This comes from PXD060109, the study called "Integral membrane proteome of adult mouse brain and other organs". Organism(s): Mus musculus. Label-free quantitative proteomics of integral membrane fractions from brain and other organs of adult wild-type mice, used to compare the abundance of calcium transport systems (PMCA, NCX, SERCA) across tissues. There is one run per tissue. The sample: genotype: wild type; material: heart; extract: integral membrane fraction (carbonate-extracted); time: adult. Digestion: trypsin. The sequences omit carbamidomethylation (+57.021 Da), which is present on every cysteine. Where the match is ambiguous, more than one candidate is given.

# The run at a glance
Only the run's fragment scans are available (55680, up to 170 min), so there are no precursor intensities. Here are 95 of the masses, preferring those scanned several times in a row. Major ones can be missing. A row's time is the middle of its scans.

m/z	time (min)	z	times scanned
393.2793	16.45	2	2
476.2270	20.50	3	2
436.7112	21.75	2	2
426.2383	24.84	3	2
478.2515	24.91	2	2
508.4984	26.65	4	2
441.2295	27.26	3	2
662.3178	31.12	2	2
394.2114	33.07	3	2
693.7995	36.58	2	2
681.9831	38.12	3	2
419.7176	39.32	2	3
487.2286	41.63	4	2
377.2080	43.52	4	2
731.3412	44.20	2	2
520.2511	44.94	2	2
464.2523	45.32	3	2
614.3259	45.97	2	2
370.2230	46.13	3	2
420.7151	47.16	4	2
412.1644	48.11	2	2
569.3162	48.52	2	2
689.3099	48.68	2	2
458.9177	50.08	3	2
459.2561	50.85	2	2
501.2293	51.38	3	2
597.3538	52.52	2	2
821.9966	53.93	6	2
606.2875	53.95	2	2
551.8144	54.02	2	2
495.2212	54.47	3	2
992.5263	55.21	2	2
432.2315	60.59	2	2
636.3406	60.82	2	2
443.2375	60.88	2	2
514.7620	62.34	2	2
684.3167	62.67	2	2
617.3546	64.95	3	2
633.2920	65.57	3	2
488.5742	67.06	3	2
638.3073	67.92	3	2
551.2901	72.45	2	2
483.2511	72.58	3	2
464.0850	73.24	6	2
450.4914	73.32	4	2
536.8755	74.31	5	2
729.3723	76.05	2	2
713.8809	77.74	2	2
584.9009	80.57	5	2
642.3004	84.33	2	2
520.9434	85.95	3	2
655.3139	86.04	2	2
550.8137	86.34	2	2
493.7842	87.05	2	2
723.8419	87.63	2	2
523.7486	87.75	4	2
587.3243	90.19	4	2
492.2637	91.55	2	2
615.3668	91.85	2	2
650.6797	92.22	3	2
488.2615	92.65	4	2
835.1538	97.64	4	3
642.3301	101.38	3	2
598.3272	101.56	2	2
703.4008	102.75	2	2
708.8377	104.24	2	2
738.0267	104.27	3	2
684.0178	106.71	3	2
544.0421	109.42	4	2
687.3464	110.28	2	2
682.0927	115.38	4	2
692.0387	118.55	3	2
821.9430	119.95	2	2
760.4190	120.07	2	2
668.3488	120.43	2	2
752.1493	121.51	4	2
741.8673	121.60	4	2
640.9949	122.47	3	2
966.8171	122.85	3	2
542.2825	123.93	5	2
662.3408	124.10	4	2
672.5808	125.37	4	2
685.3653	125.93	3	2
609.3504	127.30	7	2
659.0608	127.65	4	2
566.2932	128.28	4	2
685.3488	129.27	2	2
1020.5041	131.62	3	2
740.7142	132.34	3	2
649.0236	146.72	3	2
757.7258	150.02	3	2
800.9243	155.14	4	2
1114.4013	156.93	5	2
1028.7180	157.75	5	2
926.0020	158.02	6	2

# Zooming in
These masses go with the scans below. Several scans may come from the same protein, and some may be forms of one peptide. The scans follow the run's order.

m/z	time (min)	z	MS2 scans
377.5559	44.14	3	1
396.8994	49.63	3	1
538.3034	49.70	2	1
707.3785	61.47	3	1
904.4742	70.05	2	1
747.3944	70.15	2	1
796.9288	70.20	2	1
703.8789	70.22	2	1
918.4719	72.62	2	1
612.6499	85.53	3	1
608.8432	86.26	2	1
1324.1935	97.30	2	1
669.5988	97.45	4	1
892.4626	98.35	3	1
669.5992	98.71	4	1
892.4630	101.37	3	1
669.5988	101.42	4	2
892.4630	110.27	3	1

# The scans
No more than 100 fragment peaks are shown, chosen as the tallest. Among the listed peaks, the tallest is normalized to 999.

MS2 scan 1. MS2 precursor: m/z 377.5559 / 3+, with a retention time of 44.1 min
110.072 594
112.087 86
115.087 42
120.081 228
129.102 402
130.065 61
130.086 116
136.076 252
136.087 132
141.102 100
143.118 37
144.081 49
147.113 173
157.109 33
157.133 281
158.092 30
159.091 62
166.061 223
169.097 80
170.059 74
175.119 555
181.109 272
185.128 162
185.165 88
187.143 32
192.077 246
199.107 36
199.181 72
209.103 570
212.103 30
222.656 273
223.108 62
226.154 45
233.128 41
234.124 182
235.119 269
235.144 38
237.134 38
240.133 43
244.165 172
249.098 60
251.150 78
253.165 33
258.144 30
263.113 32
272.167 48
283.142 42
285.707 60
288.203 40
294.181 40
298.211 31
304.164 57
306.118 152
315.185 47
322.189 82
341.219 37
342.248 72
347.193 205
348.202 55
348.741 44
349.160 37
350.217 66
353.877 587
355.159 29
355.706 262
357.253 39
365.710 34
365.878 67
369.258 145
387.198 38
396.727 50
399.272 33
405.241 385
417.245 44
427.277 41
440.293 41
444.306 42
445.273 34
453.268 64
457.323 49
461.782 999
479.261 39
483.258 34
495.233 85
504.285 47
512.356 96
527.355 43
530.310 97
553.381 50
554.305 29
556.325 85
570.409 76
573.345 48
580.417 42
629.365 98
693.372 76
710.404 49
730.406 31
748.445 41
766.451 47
ID: AHLVHELRR [0.99]
Assignments: y1 (175.119), y3 (444.306), y3++ (222.656), y4 (573.345), y5 (710.404), y5++ (355.706), y6++ (405.241), y7++ (461.782), y8++ (530.310), y8+++ (353.877), b2 (209.103), b3 (322.189), y1-H2O (157.109), y1-NH3 (158.092), y3-NH3 (427.277), y4-NH3 (556.325), y5-NH3 (693.372), y5-NH3++ (347.193), y6-NH3++ (396.727), y7-NH3++ (453.268), a2 (181.109), VH internal (237.134), HL internal (251.150), HLV internal (350.217), LVHE internal (479.261), Imm-H (110.072), Imm-R-NH3 (112.087)

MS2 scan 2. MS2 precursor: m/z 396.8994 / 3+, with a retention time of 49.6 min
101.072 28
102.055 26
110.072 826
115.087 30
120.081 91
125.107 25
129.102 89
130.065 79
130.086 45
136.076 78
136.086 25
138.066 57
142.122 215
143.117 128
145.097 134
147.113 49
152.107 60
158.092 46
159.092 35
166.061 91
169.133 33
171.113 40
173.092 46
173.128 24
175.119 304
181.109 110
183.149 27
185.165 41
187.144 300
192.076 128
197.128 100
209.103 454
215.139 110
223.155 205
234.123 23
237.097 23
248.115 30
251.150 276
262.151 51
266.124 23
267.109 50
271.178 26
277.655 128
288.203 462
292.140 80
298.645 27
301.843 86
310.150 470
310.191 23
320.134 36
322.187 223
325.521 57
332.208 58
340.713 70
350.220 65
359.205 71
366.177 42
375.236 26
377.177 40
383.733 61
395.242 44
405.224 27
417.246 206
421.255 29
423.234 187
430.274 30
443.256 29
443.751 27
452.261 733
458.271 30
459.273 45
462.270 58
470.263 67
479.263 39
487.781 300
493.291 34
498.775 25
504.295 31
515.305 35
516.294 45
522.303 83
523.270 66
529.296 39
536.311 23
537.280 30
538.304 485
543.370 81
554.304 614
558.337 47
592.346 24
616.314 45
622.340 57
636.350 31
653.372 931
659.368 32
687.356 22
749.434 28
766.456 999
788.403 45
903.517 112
ID: ITAHLVHELR [0.99]
Assignments: y1 (175.119), y2 (288.203), y3 (417.246), y4 (554.304), y4++ (277.655), y5 (653.372), y6 (766.456), y6++ (383.733), y7 (903.517), y7++ (452.261), y7+++ (301.843), y8++ (487.781), y8+++ (325.521), y9++ (538.304), y9+++ (359.205), b2 (215.139), b4 (423.234), y1-NH3 (158.092), y2-NH3 (271.178), y4-NH3 (537.280), y5-NH3 (636.350), y6-NH3 (749.434), y7-H2O++ (443.256), y7-NH3++ (443.751), y8-NH3++ (479.263), y9-H2O++ (529.296), b2-H2O (197.128), b4-H2O (405.224), a2 (187.144), a4 (395.242), TA-CO internal (145.097), TA internal (173.092), AH-CO internal (181.109), AH internal (209.103), HL-CO internal (223.155), HL internal (251.150), HE internal (267.109), TAH-H2O internal (292.140), TAH internal (310.150), AHL internal (322.187), HLV internal (350.220), VHE internal (366.177), AHLV internal (421.255), Imm-E (102.055), Imm-H (110.072)

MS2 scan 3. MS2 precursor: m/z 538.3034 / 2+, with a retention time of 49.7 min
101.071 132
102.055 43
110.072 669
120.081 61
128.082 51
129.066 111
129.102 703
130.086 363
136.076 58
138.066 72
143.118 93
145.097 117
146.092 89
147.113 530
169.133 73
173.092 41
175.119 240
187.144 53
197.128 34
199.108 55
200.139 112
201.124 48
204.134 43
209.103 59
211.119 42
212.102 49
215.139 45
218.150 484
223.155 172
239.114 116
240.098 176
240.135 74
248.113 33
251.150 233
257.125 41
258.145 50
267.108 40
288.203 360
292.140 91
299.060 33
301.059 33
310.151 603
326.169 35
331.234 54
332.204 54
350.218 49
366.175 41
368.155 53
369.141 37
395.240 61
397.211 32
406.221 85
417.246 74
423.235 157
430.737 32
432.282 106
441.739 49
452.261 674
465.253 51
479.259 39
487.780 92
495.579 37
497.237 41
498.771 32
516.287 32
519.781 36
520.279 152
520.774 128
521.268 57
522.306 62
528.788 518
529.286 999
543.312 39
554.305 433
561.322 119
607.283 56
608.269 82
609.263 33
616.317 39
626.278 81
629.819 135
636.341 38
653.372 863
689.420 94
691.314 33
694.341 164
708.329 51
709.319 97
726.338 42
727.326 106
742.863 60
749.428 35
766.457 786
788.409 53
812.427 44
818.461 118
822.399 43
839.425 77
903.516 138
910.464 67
Against scan 2, the neutral mass is about 113.08 Da lighter. Recurring here: that scan's y2, y3, y4, y5, y6, y7, y7++ and y8++. Moved by the same mass: scan 2's b4 to 310.151 (b3 here).
ID: TAHLVHELR [0.99]
Assignments: y1 (175.119), y2 (288.203), y3 (417.246), y4 (554.305), y5 (653.372), y6 (766.457), y7 (903.516), y7++ (452.261), y8++ (487.780), b2 (173.092), b3 (310.151), b4 (423.235), b5 (522.306), b7 (788.409), y5-NH3 (636.341), y6-NH3 (749.428), b3-H2O (292.140), a2 (145.097), a4 (395.240), HLV internal (350.218), VHE internal (366.175), LVHE internal (479.259), Imm-E (102.055), Imm-H (110.072)

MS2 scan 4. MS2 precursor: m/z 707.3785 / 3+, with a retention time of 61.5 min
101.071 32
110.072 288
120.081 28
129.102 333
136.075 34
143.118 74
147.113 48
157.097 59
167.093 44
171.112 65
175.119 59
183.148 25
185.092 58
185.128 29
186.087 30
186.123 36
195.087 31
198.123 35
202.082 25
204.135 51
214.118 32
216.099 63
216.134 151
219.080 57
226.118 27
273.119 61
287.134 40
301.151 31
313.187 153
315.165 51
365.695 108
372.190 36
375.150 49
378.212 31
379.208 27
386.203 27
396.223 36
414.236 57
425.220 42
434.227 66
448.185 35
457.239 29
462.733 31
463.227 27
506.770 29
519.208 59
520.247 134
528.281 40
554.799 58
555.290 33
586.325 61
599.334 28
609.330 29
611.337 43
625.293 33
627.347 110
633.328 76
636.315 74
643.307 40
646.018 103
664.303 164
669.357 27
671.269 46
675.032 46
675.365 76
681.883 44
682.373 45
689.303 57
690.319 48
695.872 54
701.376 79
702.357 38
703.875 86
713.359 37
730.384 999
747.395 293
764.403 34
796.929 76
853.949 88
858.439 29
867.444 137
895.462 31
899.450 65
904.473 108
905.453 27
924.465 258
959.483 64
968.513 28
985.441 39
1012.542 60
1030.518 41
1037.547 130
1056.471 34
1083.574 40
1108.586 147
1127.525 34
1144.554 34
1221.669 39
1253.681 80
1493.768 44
ID: PSKTNVSGGAIALGHPLGGSGSR [0.99]
Assignments: y1 (175.119), y5 (463.227), y6 (520.247), y7 (633.328), y8 (730.384), y8++ (365.695), y9 (867.444), y9++ (434.227), y10 (924.465), y10++ (462.733), y11 (1037.547), y12 (1108.586), y12++ (554.799), y13 (1221.669), y13++ (611.337), y15++ (675.365), y16++ (703.875), y17 (1493.768), y17++ (747.395), y18++ (796.929), y19++ (853.949), y20++ (904.473), y21++ (968.513), y21+++ (646.018), b2 (185.092), b3 (313.187), b3++ (157.097), b4 (414.236), b5 (528.281), b6 (627.347), b8++ (386.203), b10 (899.450), b11 (1012.542), b11++ (506.770), b12 (1083.574), b14 (1253.681), b15++ (695.872), y8-NH3 (713.359), y9-H2O++ (425.220), y20-H2O++ (895.462), b4-H2O (396.223), b6-H2O (609.330), precursor-H2O+++ (701.376), LG-CO internal (143.118), GH-CO internal (167.093), LG internal (171.112), AI internal (185.128), GGA internal (186.087), NV-CO internal (186.123), GH internal (195.087), SK-H2O internal (198.123), SGG internal (202.082), NV internal (214.118), TN internal (216.099), SK internal (216.134), SGGA internal (273.119), NVS internal (301.151), TNV internal (315.165), ALGH internal (379.208), Imm-H (110.072)

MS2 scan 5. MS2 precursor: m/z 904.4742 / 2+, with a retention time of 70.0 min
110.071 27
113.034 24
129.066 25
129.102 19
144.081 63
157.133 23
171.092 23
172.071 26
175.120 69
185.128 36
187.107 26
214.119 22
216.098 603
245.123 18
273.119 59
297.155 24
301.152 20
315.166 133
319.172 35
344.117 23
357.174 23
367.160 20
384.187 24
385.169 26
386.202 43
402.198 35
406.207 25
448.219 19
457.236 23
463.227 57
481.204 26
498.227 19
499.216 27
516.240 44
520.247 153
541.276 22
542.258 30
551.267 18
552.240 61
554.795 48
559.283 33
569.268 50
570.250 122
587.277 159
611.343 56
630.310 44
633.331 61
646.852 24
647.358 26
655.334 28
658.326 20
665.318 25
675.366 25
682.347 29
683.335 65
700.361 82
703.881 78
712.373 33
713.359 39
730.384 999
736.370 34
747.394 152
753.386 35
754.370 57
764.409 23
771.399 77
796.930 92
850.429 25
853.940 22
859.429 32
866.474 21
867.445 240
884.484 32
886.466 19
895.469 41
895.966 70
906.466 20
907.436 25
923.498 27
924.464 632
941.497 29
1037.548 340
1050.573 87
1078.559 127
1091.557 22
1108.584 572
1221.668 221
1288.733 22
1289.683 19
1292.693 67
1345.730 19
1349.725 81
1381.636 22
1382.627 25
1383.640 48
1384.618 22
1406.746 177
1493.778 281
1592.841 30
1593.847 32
Relative to scan 4, the neutral mass is about 312.18 Da lighter. The peaks in common include that scan's y13, y13++, y15++, y16++, y17, y17++, y18++ and y19++. Moved by the same mass: scan 4's b5 to 216.098 (b2 here), b6 to 315.166 (b3 here), b10 to 587.277 (b7 here), b11 to 700.361 (b8 here), b12 to 771.399 (b9 here).
ID: TNVSGGAIALGHPLGGSGSR [0.99]
Assignments: y1 (175.120), y3 (319.172), y4 (406.207), y5 (463.227), y6 (520.247), y7 (633.331), y8 (730.384), y9 (867.445), y10 (924.464), y11 (1037.548), y12 (1108.584), y12++ (554.795), y13 (1221.668), y13++ (611.343), y14 (1292.693), y14++ (646.852), y15 (1349.725), y15++ (675.366), y16 (1406.746), y16++ (703.881), y17 (1493.778), y17++ (747.394), y18 (1592.841), y18++ (796.930), y19++ (853.940), b2 (216.098), b3 (315.166), b4 (402.198), b6 (516.240), b7 (587.277), b8 (700.361), b9 (771.399), b10 (884.484), b11 (941.497), b12 (1078.559), b15 (1345.730), y2-NH3 (245.123), y8-H2O (712.373), y8-NH3 (713.359), y10-NH3 (907.436), y12-NH3 (1091.557), b3-H2O (297.155), b4-H2O (384.187), b4-NH3 (385.169), b6-H2O (498.227), b6-NH3 (499.216), b7-H2O (569.268), b7-NH3 (570.250), b8-H2O (682.347), b8-NH3 (683.335), b9-H2O (753.386), b9-NH3 (754.370), b10-H2O (866.474), b11-H2O (923.498), a7 (559.283), a12 (1050.573), precursor-H2O++ (895.469), precursor-NH3++ (895.966), GA internal (129.066), AI-CO internal (157.133), AI internal (185.128), VS internal (187.107), NV internal (214.119), SGGA internal (273.119), NVS internal (301.152), Imm-H (110.071), y14++ M+1 (647.358), y18 M+1 (1593.847)

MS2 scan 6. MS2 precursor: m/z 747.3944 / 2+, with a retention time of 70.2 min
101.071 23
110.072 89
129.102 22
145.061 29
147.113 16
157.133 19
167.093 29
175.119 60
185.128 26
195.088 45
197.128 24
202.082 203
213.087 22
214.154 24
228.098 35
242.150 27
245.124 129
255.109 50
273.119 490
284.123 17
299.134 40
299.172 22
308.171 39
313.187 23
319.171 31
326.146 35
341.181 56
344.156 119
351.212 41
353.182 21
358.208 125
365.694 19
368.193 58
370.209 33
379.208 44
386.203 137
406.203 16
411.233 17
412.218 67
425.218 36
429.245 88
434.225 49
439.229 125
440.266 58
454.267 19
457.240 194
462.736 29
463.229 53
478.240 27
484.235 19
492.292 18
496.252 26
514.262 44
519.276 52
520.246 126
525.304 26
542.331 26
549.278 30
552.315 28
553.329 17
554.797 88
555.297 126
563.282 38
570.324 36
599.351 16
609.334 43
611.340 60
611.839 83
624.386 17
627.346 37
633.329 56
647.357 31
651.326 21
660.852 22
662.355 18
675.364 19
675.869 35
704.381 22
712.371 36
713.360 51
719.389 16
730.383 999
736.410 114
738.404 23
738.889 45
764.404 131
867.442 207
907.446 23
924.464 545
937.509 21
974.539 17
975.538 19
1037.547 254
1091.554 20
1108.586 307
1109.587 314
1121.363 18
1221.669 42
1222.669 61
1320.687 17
Against scan 5, the neutral mass is about 314.16 Da lighter. Recurring here: that scan's y9, y10, y11, y12, y12++, y13, y13++ and y15++. Moved by the same mass: scan 5's b6 to 202.082 (b3 here), b7 to 273.119 (b4 here), b8 to 386.203 (b5 here), b9 to 457.240 (b6 here), b10 to 570.324 (b7 here).
ID: SGGAIALGHPLGGSGSR [0.99]
Assignments: y1 (175.119), y3 (319.171), y4 (406.203), y5 (463.229), y6 (520.246), y7 (633.329), y8 (730.383), y8++ (365.694), y9 (867.442), y9++ (434.225), y10 (924.464), y10++ (462.736), y11 (1037.547), y11++ (519.276), y12 (1108.586), y12++ (554.797), y13 (1221.669), y13++ (611.340), y15++ (675.364), b2 (145.061), b3 (202.082), b4 (273.119), b5 (386.203), b6 (457.240), b7 (570.324), b8 (627.346), b9 (764.404), b11 (974.539), y2-NH3 (245.124), y8-H2O (712.371), y8-NH3 (713.360), y9-H2O++ (425.218), y12-NH3 (1091.554), b4-H2O (255.109), b5-H2O (368.193), b6-H2O (439.229), b7-H2O (552.315), b8-H2O (609.334), b16-H2O++ (651.326), a5 (358.208), a6 (429.245), a7 (542.331), a8 (599.351), a9 (736.410), AI-CO internal (157.133), GH-CO internal (167.093), AI internal (185.128), GH internal (195.088), GAI internal (242.150), GGAI internal (299.172), LGH internal (308.171), GAIA internal (313.187), ALGH internal (379.208), PLGGS internal (412.218), Imm-H (110.072), y13++ M+1 (611.839), b11 M+1 (975.538), y12 M+1 (1109.587), y13 M+1 (1222.669)

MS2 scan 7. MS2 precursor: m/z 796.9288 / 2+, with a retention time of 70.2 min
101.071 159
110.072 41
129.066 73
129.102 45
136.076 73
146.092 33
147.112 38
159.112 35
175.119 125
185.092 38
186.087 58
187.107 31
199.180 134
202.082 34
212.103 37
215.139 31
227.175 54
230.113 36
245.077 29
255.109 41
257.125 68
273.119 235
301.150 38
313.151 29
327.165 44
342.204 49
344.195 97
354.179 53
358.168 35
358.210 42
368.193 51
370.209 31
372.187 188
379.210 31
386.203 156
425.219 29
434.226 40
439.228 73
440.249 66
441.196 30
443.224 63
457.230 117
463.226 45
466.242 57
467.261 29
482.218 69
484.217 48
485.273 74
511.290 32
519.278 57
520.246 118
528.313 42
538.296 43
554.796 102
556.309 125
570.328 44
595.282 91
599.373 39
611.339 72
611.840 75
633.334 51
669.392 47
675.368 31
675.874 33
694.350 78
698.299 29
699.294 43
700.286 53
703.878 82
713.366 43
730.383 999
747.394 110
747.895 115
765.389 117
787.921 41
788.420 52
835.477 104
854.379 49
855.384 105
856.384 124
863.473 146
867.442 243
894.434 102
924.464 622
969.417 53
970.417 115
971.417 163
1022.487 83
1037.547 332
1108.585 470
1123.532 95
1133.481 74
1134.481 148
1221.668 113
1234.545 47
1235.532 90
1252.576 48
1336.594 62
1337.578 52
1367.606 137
Against scan 6, the neutral mass is about 99.07 Da heavier. Recurring here: scan 6's y10, y11, y11++, y12, y12++, y13, y13++ and y15++. Shifted by that mass: that scan's b3 to 301.150 (b4 here), b4 to 372.187 (b5 here), b5 to 485.273 (b6 here), b6 to 556.309 (b7 here), b7 to 669.392 (b8 here).
ID: VSGGAIALGHPLGGSGSR [0.99]
Assignments: y1 (175.119), y5 (463.226), y6 (520.246), y7 (633.334), y8 (730.383), y9 (867.442), y9++ (434.226), y10 (924.464), y11 (1037.547), y11++ (519.278), y12 (1108.585), y12++ (554.796), y13 (1221.668), y13++ (611.339), y15++ (675.368), y16++ (703.878), y17++ (747.394), b2 (187.107), b4 (301.150), b5 (372.187), b6 (485.273), b7 (556.309), b8 (669.392), b10 (863.473), y9-H2O++ (425.219), b5-H2O (354.179), b6-H2O (467.261), b7-H2O (538.296), a2 (159.112), a5 (344.195), a7 (528.313), a10 (835.477), precursor-H2O++ (787.921), precursor-NH3++ (788.420), GA-CO internal (101.071), GA internal (129.066), GGA internal (186.087), SGG internal (202.082), SGGA internal (273.119), ALGH internal (379.210), Imm-H (110.072), y13++ M+1 (611.840), y15++ M+1 (675.874), y17++ M+1 (747.895)

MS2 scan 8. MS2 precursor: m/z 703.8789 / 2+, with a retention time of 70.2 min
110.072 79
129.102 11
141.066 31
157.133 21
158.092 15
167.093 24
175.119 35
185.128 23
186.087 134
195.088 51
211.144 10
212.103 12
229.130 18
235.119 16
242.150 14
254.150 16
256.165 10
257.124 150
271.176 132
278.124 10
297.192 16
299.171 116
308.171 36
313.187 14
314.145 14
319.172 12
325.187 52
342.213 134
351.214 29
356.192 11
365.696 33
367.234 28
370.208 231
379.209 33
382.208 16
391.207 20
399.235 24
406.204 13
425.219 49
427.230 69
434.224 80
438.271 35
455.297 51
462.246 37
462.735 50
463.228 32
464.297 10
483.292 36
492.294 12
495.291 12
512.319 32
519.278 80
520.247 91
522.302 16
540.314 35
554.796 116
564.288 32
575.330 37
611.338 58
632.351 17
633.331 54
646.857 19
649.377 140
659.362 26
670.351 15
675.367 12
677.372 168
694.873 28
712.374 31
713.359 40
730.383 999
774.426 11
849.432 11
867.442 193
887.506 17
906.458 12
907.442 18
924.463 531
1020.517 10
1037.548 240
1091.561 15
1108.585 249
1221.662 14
Compared with scan 6, this peptide measures about 87.03 Da lighter. The peaks in common include scan 6's y10++, y11, y11++, y12, y12++, y13, y13++ and y15++. Shifted by that mass: scan 6's b4 to 186.087 (b3 here), b5 to 299.171 (b4 here), b6 to 370.208 (b5 here), b7 to 483.292 (b6 here), b8 to 540.314 (b7 here).
ID: GGAIALGHPLGGSGSR [0.99]
Assignments: y1 (175.119), y3 (319.172), y4 (406.204), y5 (463.228), y6 (520.247), y7 (633.331), y8 (730.383), y8++ (365.696), y9 (867.442), y9++ (434.224), y10 (924.463), y10++ (462.735), y11 (1037.548), y11++ (519.278), y12 (1108.585), y12++ (554.796), y13 (1221.662), y13++ (611.338), y14++ (646.857), y15++ (675.367), b3 (186.087), b4 (299.171), b5 (370.208), b6 (483.292), b7 (540.314), b8 (677.372), b9 (774.426), b10 (887.506), y8-H2O (712.374), y8-NH3 (713.359), y9-H2O (849.432), y9-H2O++ (425.219), y10-H2O (906.458), y10-NH3 (907.442), y11-NH3 (1020.517), y12-NH3 (1091.561), b7-H2O (522.302), b8-H2O (659.362), a3 (158.092), a4 (271.176), a5 (342.213), a6 (455.297), a7 (512.319), a8 (649.377), precursor-H2O++ (694.873), AI-CO internal (157.133), GH-CO internal (167.093), AI internal (185.128), GH internal (195.088), PL internal (211.144), HP internal (235.119), GAI internal (242.150), AIA internal (256.165), LGH internal (308.171), GAIA internal (313.187), PLGG internal (325.187), ALGH internal (379.209), Imm-H (110.072)

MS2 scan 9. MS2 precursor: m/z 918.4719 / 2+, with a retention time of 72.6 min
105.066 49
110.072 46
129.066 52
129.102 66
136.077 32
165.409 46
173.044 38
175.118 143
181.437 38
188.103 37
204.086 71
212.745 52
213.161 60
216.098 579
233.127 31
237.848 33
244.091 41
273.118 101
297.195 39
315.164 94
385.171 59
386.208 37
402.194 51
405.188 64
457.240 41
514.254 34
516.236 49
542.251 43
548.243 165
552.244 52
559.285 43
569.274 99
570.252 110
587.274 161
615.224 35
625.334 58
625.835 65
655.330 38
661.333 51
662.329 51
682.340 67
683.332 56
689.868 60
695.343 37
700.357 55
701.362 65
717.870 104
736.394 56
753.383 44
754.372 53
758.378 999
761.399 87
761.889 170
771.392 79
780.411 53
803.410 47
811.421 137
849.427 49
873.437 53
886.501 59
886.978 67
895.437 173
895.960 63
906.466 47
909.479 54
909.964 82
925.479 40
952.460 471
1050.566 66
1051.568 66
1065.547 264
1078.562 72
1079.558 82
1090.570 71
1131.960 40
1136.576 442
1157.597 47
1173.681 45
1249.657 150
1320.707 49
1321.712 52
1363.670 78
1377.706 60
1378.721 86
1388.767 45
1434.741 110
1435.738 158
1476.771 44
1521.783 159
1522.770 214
Compared with scan 5, this peptide measures about 28.00 Da heavier. Shared peaks include that scan's b3, b4, b6, b7, b8, b9, b12 and y1. Moved by the same mass: scan 5's y6 to 548.243, y7 to 661.333, y8 to 758.378, y9 to 895.437, y10 to 952.460.
ID: TNVSGGAIALGHPLGGSGS[+27.9949]R [0.60]; alternatively TNVSGGAIALGHPLGGS[+27.9949]GSR [0.25]
The peaks do not settle the modification site.
Assignments (first sequence): y1 (175.118), y6 (548.243), y7 (661.333), y8 (758.378), y9 (895.437), y10 (952.460), y11 (1065.547), y12 (1136.576), y13 (1249.657), y13++ (625.334), y14 (1320.707), y15 (1377.706), y16 (1434.741), y16++ (717.870), y17 (1521.783), y17++ (761.399), b2 (216.098), b3 (315.164), b4 (402.194), b6 (516.236), b7 (587.274), b8 (700.357), b9 (771.392), b12 (1078.562), y2-NH3 (273.118), b4-NH3 (385.171), b7-H2O (569.274), b7-NH3 (570.252), b8-H2O (682.340), b8-NH3 (683.332), b9-H2O (753.383), b9-NH3 (754.372), b13-H2O (1157.597), b17-H2O++ (736.394), a2 (188.103), a7 (559.285), a12 (1050.566), precursor-H2O++ (909.479), precursor-NH3++ (909.964), GA internal (129.066), Imm-H (110.072), y13++ M+1 (625.835), a12 M+1 (1051.568), b12 M+1 (1079.558), y14 M+1 (1321.712), y15 M+1 (1378.721), y16 M+1 (1435.738)

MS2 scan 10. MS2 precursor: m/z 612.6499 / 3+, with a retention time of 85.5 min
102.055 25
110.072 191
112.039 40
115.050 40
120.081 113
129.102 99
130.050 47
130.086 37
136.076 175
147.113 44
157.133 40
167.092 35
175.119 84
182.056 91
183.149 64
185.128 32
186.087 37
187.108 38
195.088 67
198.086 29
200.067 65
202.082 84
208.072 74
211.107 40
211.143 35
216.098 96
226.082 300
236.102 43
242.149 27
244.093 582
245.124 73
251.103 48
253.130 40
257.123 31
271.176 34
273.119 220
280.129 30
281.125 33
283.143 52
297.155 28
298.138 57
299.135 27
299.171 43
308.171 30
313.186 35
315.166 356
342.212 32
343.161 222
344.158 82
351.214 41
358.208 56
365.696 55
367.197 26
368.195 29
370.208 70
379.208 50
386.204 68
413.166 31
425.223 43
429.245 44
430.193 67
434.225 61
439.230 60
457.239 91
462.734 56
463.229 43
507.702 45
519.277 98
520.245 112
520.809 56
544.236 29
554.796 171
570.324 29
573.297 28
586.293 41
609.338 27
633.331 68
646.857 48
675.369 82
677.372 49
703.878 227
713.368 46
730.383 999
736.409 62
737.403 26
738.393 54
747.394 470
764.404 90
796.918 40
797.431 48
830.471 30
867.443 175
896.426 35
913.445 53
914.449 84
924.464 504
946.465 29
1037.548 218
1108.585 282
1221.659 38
Compared with scan 5, the neutral mass is about 27.99 Da heavier. Recurring here: scan 5's y11, y12, y12++, y13, y14++, y15++, y16++ and y17++. Shifted by that mass: that scan's b2 to 244.093, b3 to 343.161, b4 to 430.193, b6 to 544.236.
ID: [+27.9949]-TNVSGGAIALGHPLGGSGSR [0.80]; alternatively T[+27.9949]NVSGGAIALGHPLGGSGSR [0.10]
The peaks do not settle the modification site.
Assignments (first sequence): y1 (175.119), y5 (463.229), y6 (520.245), y7 (633.331), y8 (730.383), y8++ (365.696), y9 (867.443), y9++ (434.225), y10 (924.464), y10++ (462.734), y11 (1037.548), y11++ (519.277), y12 (1108.585), y12++ (554.796), y13 (1221.659), y14++ (646.857), y15++ (675.369), y16++ (703.878), y17++ (747.394), b1 (130.050), b2 (244.093), b3 (343.161), b4 (430.193), b6 (544.236), y2-NH3 (245.124), y9-H2O++ (425.223), y17-H2O++ (738.393), b2-H2O (226.082), b4-NH3 (413.166), a1 (102.055), a2 (216.098), a3 (315.166), GG internal (115.050), AI-CO internal (157.133), GH-CO internal (167.092), PL-CO internal (183.149), AI internal (185.128), GGA internal (186.087), VS internal (187.108), GH internal (195.088), SGG internal (202.082), PL internal (211.143), GAI internal (242.149), SGGA internal (273.119), GGAI internal (299.171), LGH internal (308.171), GAIA internal (313.186), ALGH internal (379.208), Imm-H (110.072)

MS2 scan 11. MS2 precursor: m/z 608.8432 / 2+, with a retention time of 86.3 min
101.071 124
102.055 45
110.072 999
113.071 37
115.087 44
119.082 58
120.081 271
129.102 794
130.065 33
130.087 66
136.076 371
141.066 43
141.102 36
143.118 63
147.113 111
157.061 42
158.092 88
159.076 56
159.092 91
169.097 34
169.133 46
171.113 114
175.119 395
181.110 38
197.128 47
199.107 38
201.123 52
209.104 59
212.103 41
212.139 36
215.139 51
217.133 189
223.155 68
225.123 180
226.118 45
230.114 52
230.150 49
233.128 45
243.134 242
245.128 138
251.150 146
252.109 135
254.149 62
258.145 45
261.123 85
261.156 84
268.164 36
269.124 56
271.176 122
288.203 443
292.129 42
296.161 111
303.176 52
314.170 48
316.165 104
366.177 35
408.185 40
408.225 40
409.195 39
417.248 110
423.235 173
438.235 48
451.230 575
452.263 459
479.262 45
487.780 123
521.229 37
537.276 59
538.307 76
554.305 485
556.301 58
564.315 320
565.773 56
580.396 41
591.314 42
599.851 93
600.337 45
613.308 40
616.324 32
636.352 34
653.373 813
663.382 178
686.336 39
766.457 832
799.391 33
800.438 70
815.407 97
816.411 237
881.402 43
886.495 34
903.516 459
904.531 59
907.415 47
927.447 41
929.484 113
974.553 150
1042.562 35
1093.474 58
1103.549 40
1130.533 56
Against scan 2, this peptide measures about 28.00 Da heavier. Shared peaks include that scan's y3, y4, y5, y6, y7, y7++, y8++ and y9++. Shifted by that mass: that scan's b2 to 243.134, b4 to 451.230.
ID: [+27.9949]-ITAHLVHELR [0.90]
Assignments: y1 (175.119), y2 (288.203), y3 (417.248), y4 (554.305), y5 (653.373), y6 (766.457), y7 (903.516), y7++ (452.263), y8 (974.553), y8++ (487.780), y9++ (538.307), b2 (243.134), b3 (314.170), b4 (451.230), b5 (564.315), b6 (663.382), b7 (800.438), b8 (929.484), b9 (1042.562), y1-NH3 (158.092), y2-NH3 (271.176), y4-NH3 (537.276), y5-NH3 (636.352), y7-NH3 (886.495), y8-NH3++ (479.262), b2-H2O (225.123), b3-H2O (296.161), a2 (215.139), a4 (423.235), AH-CO internal (181.110), AH internal (209.104), HL-CO internal (223.155), HL internal (251.150), VHE internal (366.177), Imm-E (102.055), Imm-H (110.072)

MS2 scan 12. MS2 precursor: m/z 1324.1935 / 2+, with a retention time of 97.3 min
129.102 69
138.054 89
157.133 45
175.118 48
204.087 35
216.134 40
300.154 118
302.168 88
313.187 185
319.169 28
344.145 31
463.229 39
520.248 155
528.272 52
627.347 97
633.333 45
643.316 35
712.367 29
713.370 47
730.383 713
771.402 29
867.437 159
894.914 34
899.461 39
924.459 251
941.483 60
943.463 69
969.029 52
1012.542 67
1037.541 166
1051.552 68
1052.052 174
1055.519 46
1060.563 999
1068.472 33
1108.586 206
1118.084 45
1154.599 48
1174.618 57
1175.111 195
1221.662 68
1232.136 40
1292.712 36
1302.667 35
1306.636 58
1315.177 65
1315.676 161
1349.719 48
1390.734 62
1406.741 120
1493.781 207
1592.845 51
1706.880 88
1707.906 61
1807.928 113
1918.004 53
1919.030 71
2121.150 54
Compared with scan 4, the neutral mass is about 527.26 Da heavier. Shared peaks include that scan's y7, y8, y9, y10, y11, y12, y13 and y17. Shifted by that mass, divided by the ion's charge: that scan's b4 to 941.483 (b9 here), b5 to 1055.519 (b10 here), b6 to 1154.599 (b11 here), y18++ to 1060.563 (y23++ here), y21++ to 1232.136 (y26++ here).
ID: ALDLDPSKTNVSGGAIALGHPLGGSGSR [0.99]
Assignments: y1 (175.118), y3 (319.169), y5 (463.229), y6 (520.248), y7 (633.333), y8 (730.383), y9 (867.437), y10 (924.459), y11 (1037.541), y12 (1108.586), y13 (1221.662), y14 (1292.712), y15 (1349.719), y16 (1406.741), y17 (1493.781), y18 (1592.845), y19 (1706.880), y20 (1807.928), y23++ (1060.563), y24++ (1118.084), y25++ (1174.618), y26++ (1232.136), b3 (300.154), b5 (528.272), b9 (941.483), b10 (1055.519), b11 (1154.599), b20 (1918.004), y8-H2O (712.367), y8-NH3 (713.370), y21-NH3 (1919.030), y23-H2O++ (1051.552), y23-NH3++ (1052.052), a2 (157.133), precursor-H2O++ (1315.177), precursor-NH3++ (1315.676), SK internal (216.134), PSK internal (313.187), DLD internal (344.145), PSKTNV internal (627.347)

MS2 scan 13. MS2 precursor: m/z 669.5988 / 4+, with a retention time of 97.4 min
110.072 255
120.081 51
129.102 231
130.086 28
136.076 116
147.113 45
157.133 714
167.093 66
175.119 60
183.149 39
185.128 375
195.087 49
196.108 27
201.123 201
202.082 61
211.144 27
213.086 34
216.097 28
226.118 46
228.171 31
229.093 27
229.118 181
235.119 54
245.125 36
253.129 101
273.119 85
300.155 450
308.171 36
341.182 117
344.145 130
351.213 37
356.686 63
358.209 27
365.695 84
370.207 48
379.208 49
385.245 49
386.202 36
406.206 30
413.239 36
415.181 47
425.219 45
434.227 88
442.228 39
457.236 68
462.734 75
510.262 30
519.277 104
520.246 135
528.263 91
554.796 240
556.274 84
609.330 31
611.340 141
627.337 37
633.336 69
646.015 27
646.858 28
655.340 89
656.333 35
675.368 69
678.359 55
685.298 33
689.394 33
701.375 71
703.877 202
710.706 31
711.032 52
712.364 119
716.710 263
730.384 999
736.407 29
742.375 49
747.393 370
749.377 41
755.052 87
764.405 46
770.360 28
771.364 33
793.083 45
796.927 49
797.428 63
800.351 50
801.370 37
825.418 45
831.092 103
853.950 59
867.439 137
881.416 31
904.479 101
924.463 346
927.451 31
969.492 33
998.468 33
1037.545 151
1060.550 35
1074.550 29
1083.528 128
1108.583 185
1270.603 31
Relative to scan 12, the neutral mass is about 27.99 Da heavier. The peaks in common include scan 12's y1, y6, y7, y8, y9, y10, y11 and y12. Shifted by that mass, divided by the ion's charge: scan 12's b9 to 969.492, b10 to 1083.528, y23++ to 1074.550.
ID: ALDLDPS[+27.9949]KTNVSGGAIALGHPLGGSGSR [0.60]; alternatively ALDLDPSK[+27.9949]TNVSGGAIALGHPLGGSGSR [0.25]; alternatively ALDLDPSKT[+27.9949]NVSGGAIALGHPLGGSGSR [0.05]
The peaks do not settle the modification site.
Assignments (first sequence): y1 (175.119), y4 (406.206), y6 (520.246), y7 (633.336), y8 (730.384), y8++ (365.695), y9 (867.439), y9++ (434.227), y10 (924.463), y10++ (462.734), y11 (1037.545), y11++ (519.277), y12 (1108.583), y12++ (554.796), y13++ (611.340), y14++ (646.858), y15++ (675.368), y16++ (703.877), y17++ (747.393), y18++ (796.927), y19++ (853.950), y20++ (904.479), y21+++ (646.015), y23++ (1074.550), y23+++ (716.710), y24+++ (755.052), y26+++ (831.092), b2 (185.128), b3 (300.155), b4 (413.239), b5 (528.263), b9 (969.492), b10 (1083.528), y2-NH3 (245.125), y8-H2O++ (356.686), y9-H2O++ (425.219), b5-H2O (510.262), a2 (157.133), a4 (385.245), GH-CO internal (167.093), PL-CO internal (183.149), GH internal (195.087), LD-CO internal (201.123), SGG internal (202.082), PL internal (211.144), DP internal (213.086), TN internal (216.097), LD internal (229.118), HP internal (235.119), SGGA internal (273.119), LGH internal (308.171), PS[+27.9949]K internal (341.182), DLD internal (344.145), ALGH internal (379.208), PS[+27.9949]KT internal (442.228), PS[+27.9949]KTN internal (556.274), PS[+27.9949]KTNV internal (655.340), Imm-H (110.072), y18++ M+1 (797.428)

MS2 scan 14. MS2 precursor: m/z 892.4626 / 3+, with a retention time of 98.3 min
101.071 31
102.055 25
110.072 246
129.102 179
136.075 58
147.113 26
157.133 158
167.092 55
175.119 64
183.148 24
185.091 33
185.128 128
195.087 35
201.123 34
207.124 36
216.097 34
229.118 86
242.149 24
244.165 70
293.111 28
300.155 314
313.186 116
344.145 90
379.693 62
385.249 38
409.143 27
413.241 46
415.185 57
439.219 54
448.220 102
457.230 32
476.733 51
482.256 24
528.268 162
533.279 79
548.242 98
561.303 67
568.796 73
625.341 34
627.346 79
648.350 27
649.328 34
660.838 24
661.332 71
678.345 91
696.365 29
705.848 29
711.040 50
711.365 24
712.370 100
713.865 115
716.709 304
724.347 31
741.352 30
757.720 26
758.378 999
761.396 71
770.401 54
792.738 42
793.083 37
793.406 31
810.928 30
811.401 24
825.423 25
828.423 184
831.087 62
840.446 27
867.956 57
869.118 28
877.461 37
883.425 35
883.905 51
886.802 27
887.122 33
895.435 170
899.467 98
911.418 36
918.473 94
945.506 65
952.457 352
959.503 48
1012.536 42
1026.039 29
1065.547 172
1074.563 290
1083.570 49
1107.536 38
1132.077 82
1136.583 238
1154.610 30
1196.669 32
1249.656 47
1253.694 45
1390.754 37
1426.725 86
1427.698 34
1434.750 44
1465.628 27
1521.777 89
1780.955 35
ID: ALDLDPSKTNVSGGAIALGHPLGGS[+27.9949]GSR [0.45]; alternatively ALDLDPSKTNVSGGAIALGHPLGGSGS[+27.9949]R [0.45]
The peaks do not settle the modification site.
Assignments (first sequence): y1 (175.119), y6 (548.242), y7 (661.332), y8 (758.378), y8++ (379.693), y9 (895.435), y9++ (448.220), y10 (952.457), y10++ (476.733), y11 (1065.547), y11++ (533.279), y12 (1136.583), y12++ (568.796), y13 (1249.656), y13++ (625.341), y16 (1434.750), y17 (1521.777), y17++ (761.396), y18++ (810.928), y19++ (867.956), y20++ (918.473), y22++ (1026.039), y23++ (1074.563), y24++ (1132.077), y26+++ (831.087), b2 (185.128), b3 (300.155), b4 (413.241), b5 (528.268), b8 (840.446), b11 (1154.610), b14++ (678.345), b15 (1426.725), b15++ (713.865), b16++ (770.401), b19 (1780.955), b20++ (959.503), y8-NH3 (741.352), y9-H2O++ (439.219), a2 (157.133), precursor-NH3+++ (886.802), GH-CO internal (167.092), PS internal (185.091), GH internal (195.087), LD-CO internal (201.123), TN internal (216.097), LD internal (229.118), GAI internal (242.149), PSK internal (313.186), DLD internal (344.145), LDLD internal (457.230), PSKTNV internal (627.346), Imm-H (110.072)

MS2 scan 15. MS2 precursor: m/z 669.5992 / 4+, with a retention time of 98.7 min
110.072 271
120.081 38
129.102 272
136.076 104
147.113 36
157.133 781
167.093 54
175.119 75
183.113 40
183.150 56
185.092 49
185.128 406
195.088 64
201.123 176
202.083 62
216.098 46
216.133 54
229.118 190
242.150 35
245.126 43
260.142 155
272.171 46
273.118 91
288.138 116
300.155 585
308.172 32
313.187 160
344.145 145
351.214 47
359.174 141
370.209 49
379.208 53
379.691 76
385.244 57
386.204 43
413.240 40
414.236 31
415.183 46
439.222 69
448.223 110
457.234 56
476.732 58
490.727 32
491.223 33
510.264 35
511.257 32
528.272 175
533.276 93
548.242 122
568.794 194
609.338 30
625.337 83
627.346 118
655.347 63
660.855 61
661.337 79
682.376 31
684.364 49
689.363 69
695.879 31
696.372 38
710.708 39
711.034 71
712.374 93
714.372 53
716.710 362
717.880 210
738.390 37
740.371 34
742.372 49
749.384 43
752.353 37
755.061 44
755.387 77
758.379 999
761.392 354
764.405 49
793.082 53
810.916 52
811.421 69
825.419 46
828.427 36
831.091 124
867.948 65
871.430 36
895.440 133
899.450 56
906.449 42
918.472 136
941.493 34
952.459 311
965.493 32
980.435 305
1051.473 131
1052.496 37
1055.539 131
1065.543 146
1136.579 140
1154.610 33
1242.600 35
Against scan 12, the neutral mass is about 28.00 Da heavier. Recurring here: that scan's b3, b5, b9, b10, b11 and y1. Shifted by that mass: scan 12's y5 to 491.223, y6 to 548.242, y8 to 758.379, y9 to 895.440, y10 to 952.459.
ID: ALDLDPSKTNVSGGAIALGHPLGGSGS[+27.9949]R [0.50]; alternatively ALDLDPSKTNVSGGAIALGHPLGGS[+27.9949]GSR [0.35]
The peaks do not settle the modification site.
Assignments (first sequence): y1 (175.119), y5 (491.223), y6 (548.242), y8 (758.379), y8++ (379.691), y9 (895.440), y9++ (448.223), y10 (952.459), y10++ (476.732), y11 (1065.543), y11++ (533.276), y12 (1136.579), y12++ (568.794), y13++ (625.337), y14++ (660.855), y15++ (689.363), y16++ (717.880), y17++ (761.392), y19++ (867.948), y20++ (918.472), y21+++ (655.347), y22+++ (684.364), y23+++ (716.710), y24+++ (755.061), y26+++ (831.091), b2 (185.128), b3 (300.155), b4 (413.240), b5 (528.272), b9 (941.493), b10 (1055.539), b11 (1154.610), y2-NH3 (273.118), y8-H2O (740.371), y9-H2O++ (439.222), a2 (157.133), a4 (385.244), GH-CO internal (167.093), PS internal (185.092), GH internal (195.088), LD-CO internal (201.123), SGG internal (202.083), TN internal (216.098), SK internal (216.133), LD internal (229.118), GAI internal (242.150), LGH internal (308.172), PSK internal (313.187), DLD internal (344.145), ALGH internal (379.208), PSKT internal (414.236), PSKTNV internal (627.346), Imm-H (110.072)

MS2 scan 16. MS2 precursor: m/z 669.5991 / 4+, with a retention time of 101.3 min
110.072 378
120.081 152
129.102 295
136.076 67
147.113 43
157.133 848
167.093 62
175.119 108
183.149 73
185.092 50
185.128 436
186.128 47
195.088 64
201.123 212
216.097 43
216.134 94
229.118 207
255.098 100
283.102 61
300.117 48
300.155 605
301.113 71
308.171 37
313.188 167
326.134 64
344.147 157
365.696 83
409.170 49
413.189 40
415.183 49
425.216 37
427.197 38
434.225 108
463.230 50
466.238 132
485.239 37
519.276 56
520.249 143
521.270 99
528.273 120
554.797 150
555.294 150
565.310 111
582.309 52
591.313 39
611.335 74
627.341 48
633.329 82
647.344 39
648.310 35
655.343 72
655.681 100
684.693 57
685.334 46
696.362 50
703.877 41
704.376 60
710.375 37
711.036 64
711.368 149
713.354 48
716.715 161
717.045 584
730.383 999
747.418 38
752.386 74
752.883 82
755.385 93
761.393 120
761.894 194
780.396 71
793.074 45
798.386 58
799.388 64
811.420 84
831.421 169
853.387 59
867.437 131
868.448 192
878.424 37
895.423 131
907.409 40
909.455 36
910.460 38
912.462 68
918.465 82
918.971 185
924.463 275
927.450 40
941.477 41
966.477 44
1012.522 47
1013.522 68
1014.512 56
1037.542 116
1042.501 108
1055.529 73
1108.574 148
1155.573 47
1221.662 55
Compared with scan 12, the neutral mass is about 27.99 Da heavier. The peaks in common include scan 12's y6, y7, y8, y9, y10, y11, y12 and y13.
ID: ALDLDPSKTNVS[+27.9949]GGAIALGHPLGGSGSR [0.90]
Assignments: y1 (175.119), y5 (463.230), y6 (520.249), y7 (633.329), y8 (730.383), y8++ (365.696), y9 (867.437), y9++ (434.225), y10 (924.463), y11 (1037.542), y11++ (519.276), y12 (1108.574), y12++ (554.797), y13 (1221.662), y13++ (611.335), y16++ (703.877), y17++ (761.393), y20++ (918.465), y21+++ (655.343), y23+++ (716.715), b2 (185.128), b3 (300.155), b5 (528.273), b9 (941.477), b10 (1055.529), y8-NH3 (713.354), y9-H2O++ (425.216), y17-H2O++ (752.386), y17-NH3++ (752.883), y20-H2O++ (909.455), b17-NH3++ (811.420), b21-NH3++ (1013.522), a2 (157.133), GH-CO internal (167.093), PS internal (185.092), GH internal (195.088), LD-CO internal (201.123), TN internal (216.097), SK internal (216.134), LD internal (229.118), DPS internal (300.117), S[+27.9949]GGA internal (301.113), LGH internal (308.171), PSK internal (313.188), DLD internal (344.147), PSKTNV internal (627.341), Imm-H (110.072), y12++ M+1 (555.294), y21+++ M+1 (655.681), y16++ M+1 (704.376), y17++ M+1 (761.894)

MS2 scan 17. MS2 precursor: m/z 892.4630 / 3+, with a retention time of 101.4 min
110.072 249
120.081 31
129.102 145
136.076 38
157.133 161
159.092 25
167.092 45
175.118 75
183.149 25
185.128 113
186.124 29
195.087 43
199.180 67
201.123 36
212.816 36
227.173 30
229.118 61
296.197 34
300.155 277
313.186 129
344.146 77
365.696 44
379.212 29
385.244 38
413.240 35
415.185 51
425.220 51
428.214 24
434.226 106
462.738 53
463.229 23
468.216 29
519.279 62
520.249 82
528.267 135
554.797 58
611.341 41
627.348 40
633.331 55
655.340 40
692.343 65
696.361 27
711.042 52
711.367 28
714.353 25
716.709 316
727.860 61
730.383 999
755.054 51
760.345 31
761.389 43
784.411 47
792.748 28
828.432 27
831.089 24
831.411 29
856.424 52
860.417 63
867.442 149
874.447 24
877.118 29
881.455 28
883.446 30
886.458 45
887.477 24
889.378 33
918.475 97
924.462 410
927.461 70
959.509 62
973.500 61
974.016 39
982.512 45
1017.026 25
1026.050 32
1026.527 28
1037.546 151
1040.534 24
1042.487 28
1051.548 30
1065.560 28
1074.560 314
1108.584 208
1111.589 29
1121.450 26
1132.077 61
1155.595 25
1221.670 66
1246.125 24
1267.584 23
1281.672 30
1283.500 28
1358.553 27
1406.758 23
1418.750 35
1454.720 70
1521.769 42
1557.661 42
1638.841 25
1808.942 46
Same neutral mass as scan 16, at another charge and at about the same time. Recurring here: that scan's y11, y11++, y12, y12++, y13, y13++, y17++ and y20++.
ID: ALDLDPSKTNVS[+27.9949]GGAIALGHPLGGSGSR [0.90]
Assignments: y1 (175.118), y5 (463.229), y6 (520.249), y7 (633.331), y8 (730.383), y8++ (365.696), y9 (867.442), y9++ (434.226), y10 (924.462), y10++ (462.738), y11 (1037.546), y11++ (519.279), y12 (1108.584), y12++ (554.797), y13 (1221.670), y13++ (611.341), y16 (1406.758), y17 (1521.769), y17++ (761.389), y20++ (918.475), y21++ (982.512), y22++ (1026.050), y23++ (1074.560), y24++ (1132.077), y25+++ (792.748), y26++ (1246.125), y26+++ (831.089), b2 (185.128), b3 (300.155), b4 (413.240), b5 (528.267), b14++ (692.343), b15 (1454.720), b15++ (727.860), b16++ (784.411), b17 (1638.841), b19 (1808.942), b20++ (973.500), y9-H2O++ (425.220), y21-NH3++ (974.016), y22-H2O++ (1017.026), y23-H2O++ (1065.560), a2 (157.133), a4 (385.244), precursor-H2O+++ (886.458), GH-CO internal (167.092), GH internal (195.087), LD-CO internal (201.123), LD internal (229.118), PSK internal (313.186), DLD internal (344.146), DPSK internal (428.214), PSKTNV internal (627.348), Imm-H (110.072)

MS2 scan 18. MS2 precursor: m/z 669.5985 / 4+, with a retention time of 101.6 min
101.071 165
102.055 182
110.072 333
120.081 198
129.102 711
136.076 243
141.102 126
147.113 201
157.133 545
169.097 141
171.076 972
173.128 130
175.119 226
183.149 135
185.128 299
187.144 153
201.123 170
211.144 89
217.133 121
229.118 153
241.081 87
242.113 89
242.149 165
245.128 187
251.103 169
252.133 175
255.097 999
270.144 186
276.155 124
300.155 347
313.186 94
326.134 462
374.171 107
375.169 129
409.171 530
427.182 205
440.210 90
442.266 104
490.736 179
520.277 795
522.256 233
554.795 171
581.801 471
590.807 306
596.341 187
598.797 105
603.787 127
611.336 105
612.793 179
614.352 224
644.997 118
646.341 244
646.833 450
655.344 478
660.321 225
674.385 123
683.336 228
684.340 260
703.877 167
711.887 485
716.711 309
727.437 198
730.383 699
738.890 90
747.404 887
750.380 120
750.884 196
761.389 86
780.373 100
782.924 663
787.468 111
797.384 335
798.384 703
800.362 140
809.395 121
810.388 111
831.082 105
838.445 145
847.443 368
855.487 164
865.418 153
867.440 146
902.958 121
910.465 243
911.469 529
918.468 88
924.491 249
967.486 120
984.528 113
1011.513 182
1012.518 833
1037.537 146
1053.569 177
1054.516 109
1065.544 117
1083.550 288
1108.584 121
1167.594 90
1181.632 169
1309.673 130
The same neutral mass as scan 17, in a different charge state and at about the same time. The peaks in common include that scan's y9, y11, y12, y12++, y13++, y17++, y20++ and y26+++.
ID: ALDLDPSKTNVS[+27.9949]GGAIALGHPLGGSGSR [0.50]; alternatively ALDLDPSKT[+27.9949]NVSGGAIALGHPLGGSGSR [0.25]; alternatively ALDLDPS[+27.9949]KTNVSGGAIALGHPLGGSGSR [0.05]
The peaks do not settle the modification site.
Assignments (first sequence): y1 (175.119), y8 (730.383), y9 (867.440), y11 (1037.537), y12 (1108.584), y12++ (554.795), y13++ (611.336), y16++ (703.877), y17++ (761.389), y20++ (918.468), y21+++ (655.344), y23+++ (716.711), y26+++ (831.082), b2 (185.128), b3 (300.155), y23-H2O++ (1065.544), b14-H2O++ (683.336), a2 (157.133), Imm-H (110.072)

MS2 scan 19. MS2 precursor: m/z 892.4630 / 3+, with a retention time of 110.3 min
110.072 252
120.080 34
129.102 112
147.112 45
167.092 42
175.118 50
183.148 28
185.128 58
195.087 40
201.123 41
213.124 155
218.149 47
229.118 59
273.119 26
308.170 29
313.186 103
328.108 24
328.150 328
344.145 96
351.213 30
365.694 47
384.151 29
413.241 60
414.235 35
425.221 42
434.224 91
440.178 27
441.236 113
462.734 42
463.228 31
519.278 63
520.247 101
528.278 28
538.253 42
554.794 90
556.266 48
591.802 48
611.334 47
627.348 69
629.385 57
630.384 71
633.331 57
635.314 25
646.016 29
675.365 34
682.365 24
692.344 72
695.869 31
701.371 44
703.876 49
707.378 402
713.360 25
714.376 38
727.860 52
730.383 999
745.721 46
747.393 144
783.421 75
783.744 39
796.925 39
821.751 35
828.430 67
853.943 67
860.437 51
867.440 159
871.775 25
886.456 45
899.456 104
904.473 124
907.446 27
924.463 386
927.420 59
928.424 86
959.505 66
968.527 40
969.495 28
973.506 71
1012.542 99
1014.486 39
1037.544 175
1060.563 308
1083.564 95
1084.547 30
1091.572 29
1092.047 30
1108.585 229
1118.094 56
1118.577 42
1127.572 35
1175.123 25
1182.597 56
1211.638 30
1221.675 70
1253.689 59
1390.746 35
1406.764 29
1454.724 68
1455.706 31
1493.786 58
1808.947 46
Same precursor as scan 17, but 9 min later. A modification may sit on another residue here, which would move the fragments between the two sites. Shared peaks include scan 17's y10++, y11, y11++, y12, y12++, y13, y13++ and y16.
ID: [+27.9949]-ALDLDPSKTNVSGGAIALGHPLGGSGSR [0.75]
Assignments: y1 (175.118), y5 (463.228), y6 (520.247), y7 (633.331), y8 (730.383), y8++ (365.694), y9 (867.440), y9++ (434.224), y10 (924.463), y10++ (462.734), y11 (1037.544), y11++ (519.278), y12 (1108.585), y12++ (554.794), y13 (1221.675), y13++ (611.334), y15++ (675.365), y16 (1406.764), y16++ (703.876), y17 (1493.786), y17++ (747.393), y18++ (796.925), y19++ (853.943), y20++ (904.473), y21++ (968.527), y23++ (1060.563), y24++ (1118.094), y26+++ (821.751), b2 (213.124), b3 (328.150), b4 (441.236), b5 (556.266), b9 (969.495), b11 (1182.597), b11++ (591.802), b12++ (635.314), b14++ (692.344), b15 (1454.724), b15++ (727.860), b19 (1808.947), b20++ (973.506), y7-H2O++ (308.170), y8-NH3 (713.360), y9-H2O++ (425.221), y10-NH3 (907.446), y12-NH3 (1091.572), y21-H2O++ (959.505), b5-H2O (538.253), a2 (185.128), a4 (413.241), precursor-H2O+++ (886.456), GH-CO internal (167.092), GH internal (195.087), LD-CO internal (201.123), LD internal (229.118), SGGA internal (273.119), PSK internal (313.186), DLD internal (344.145), PSKT internal (414.235), PSKTN internal (528.278), PSKTNV internal (627.348), Imm-H (110.072)

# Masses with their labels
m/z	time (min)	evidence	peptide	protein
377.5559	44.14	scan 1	AHLVHELRR	Acaa2
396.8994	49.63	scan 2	ITAHLVHELR	Acaa2
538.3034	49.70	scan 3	TAHLVHELR	Acaa2
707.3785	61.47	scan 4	PSKTNVSGGAIALGHPLGGSGSR	Acaa2
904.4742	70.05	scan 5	TNVSGGAIALGHPLGGSGSR	Acaa2
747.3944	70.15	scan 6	SGGAIALGHPLGGSGSR	Acaa2
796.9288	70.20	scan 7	VSGGAIALGHPLGGSGSR	Acaa2
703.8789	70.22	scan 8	GGAIALGHPLGGSGSR	Acaa2
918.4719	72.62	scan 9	TNVSGGAIALGHPLGGSGS[+27.9949]R (site uncertain)	Acaa2
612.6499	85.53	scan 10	[+27.9949]-TNVSGGAIALGHPLGGSGSR (site uncertain)	Acaa2
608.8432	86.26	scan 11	[+27.9949]-ITAHLVHELR	Acaa2
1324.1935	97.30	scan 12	ALDLDPSKTNVSGGAIALGHPLGGSGSR	Acaa2
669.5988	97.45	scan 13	ALDLDPS[+27.9949]KTNVSGGAIALGHPLGGSGSR (site uncertain)	Acaa2
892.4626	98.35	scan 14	ALDLDPSKTNVSGGAIALGHPLGGS[+27.9949]GSR (site uncertain)	Acaa2
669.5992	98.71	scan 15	ALDLDPSKTNVSGGAIALGHPLGGSGS[+27.9949]R (site uncertain)	Acaa2
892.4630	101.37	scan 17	ALDLDPSKTNVS[+27.9949]GGAIALGHPLGGSGSR	Acaa2
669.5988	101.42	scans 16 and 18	ALDLDPSKTNVS[+27.9949]GGAIALGHPLGGSGSR	Acaa2
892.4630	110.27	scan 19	[+27.9949]-ALDLDPSKTNVSGGAIALGHPLGGSGSR (uncertain)	Acaa2, if the peptide is right

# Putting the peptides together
- Scans 1, 2, 3, 4, 5, 6, 7, 8, 9, 10, 11, 12, 13, 14, 15, 16, 17 and 18: 9 peptides of 3-ketoacyl-CoA thiolase, mitochondrial (Acaa2, Q8BWT1). These scans cover residues 333-371 of its 397 residues. Scan 19 may belong here too.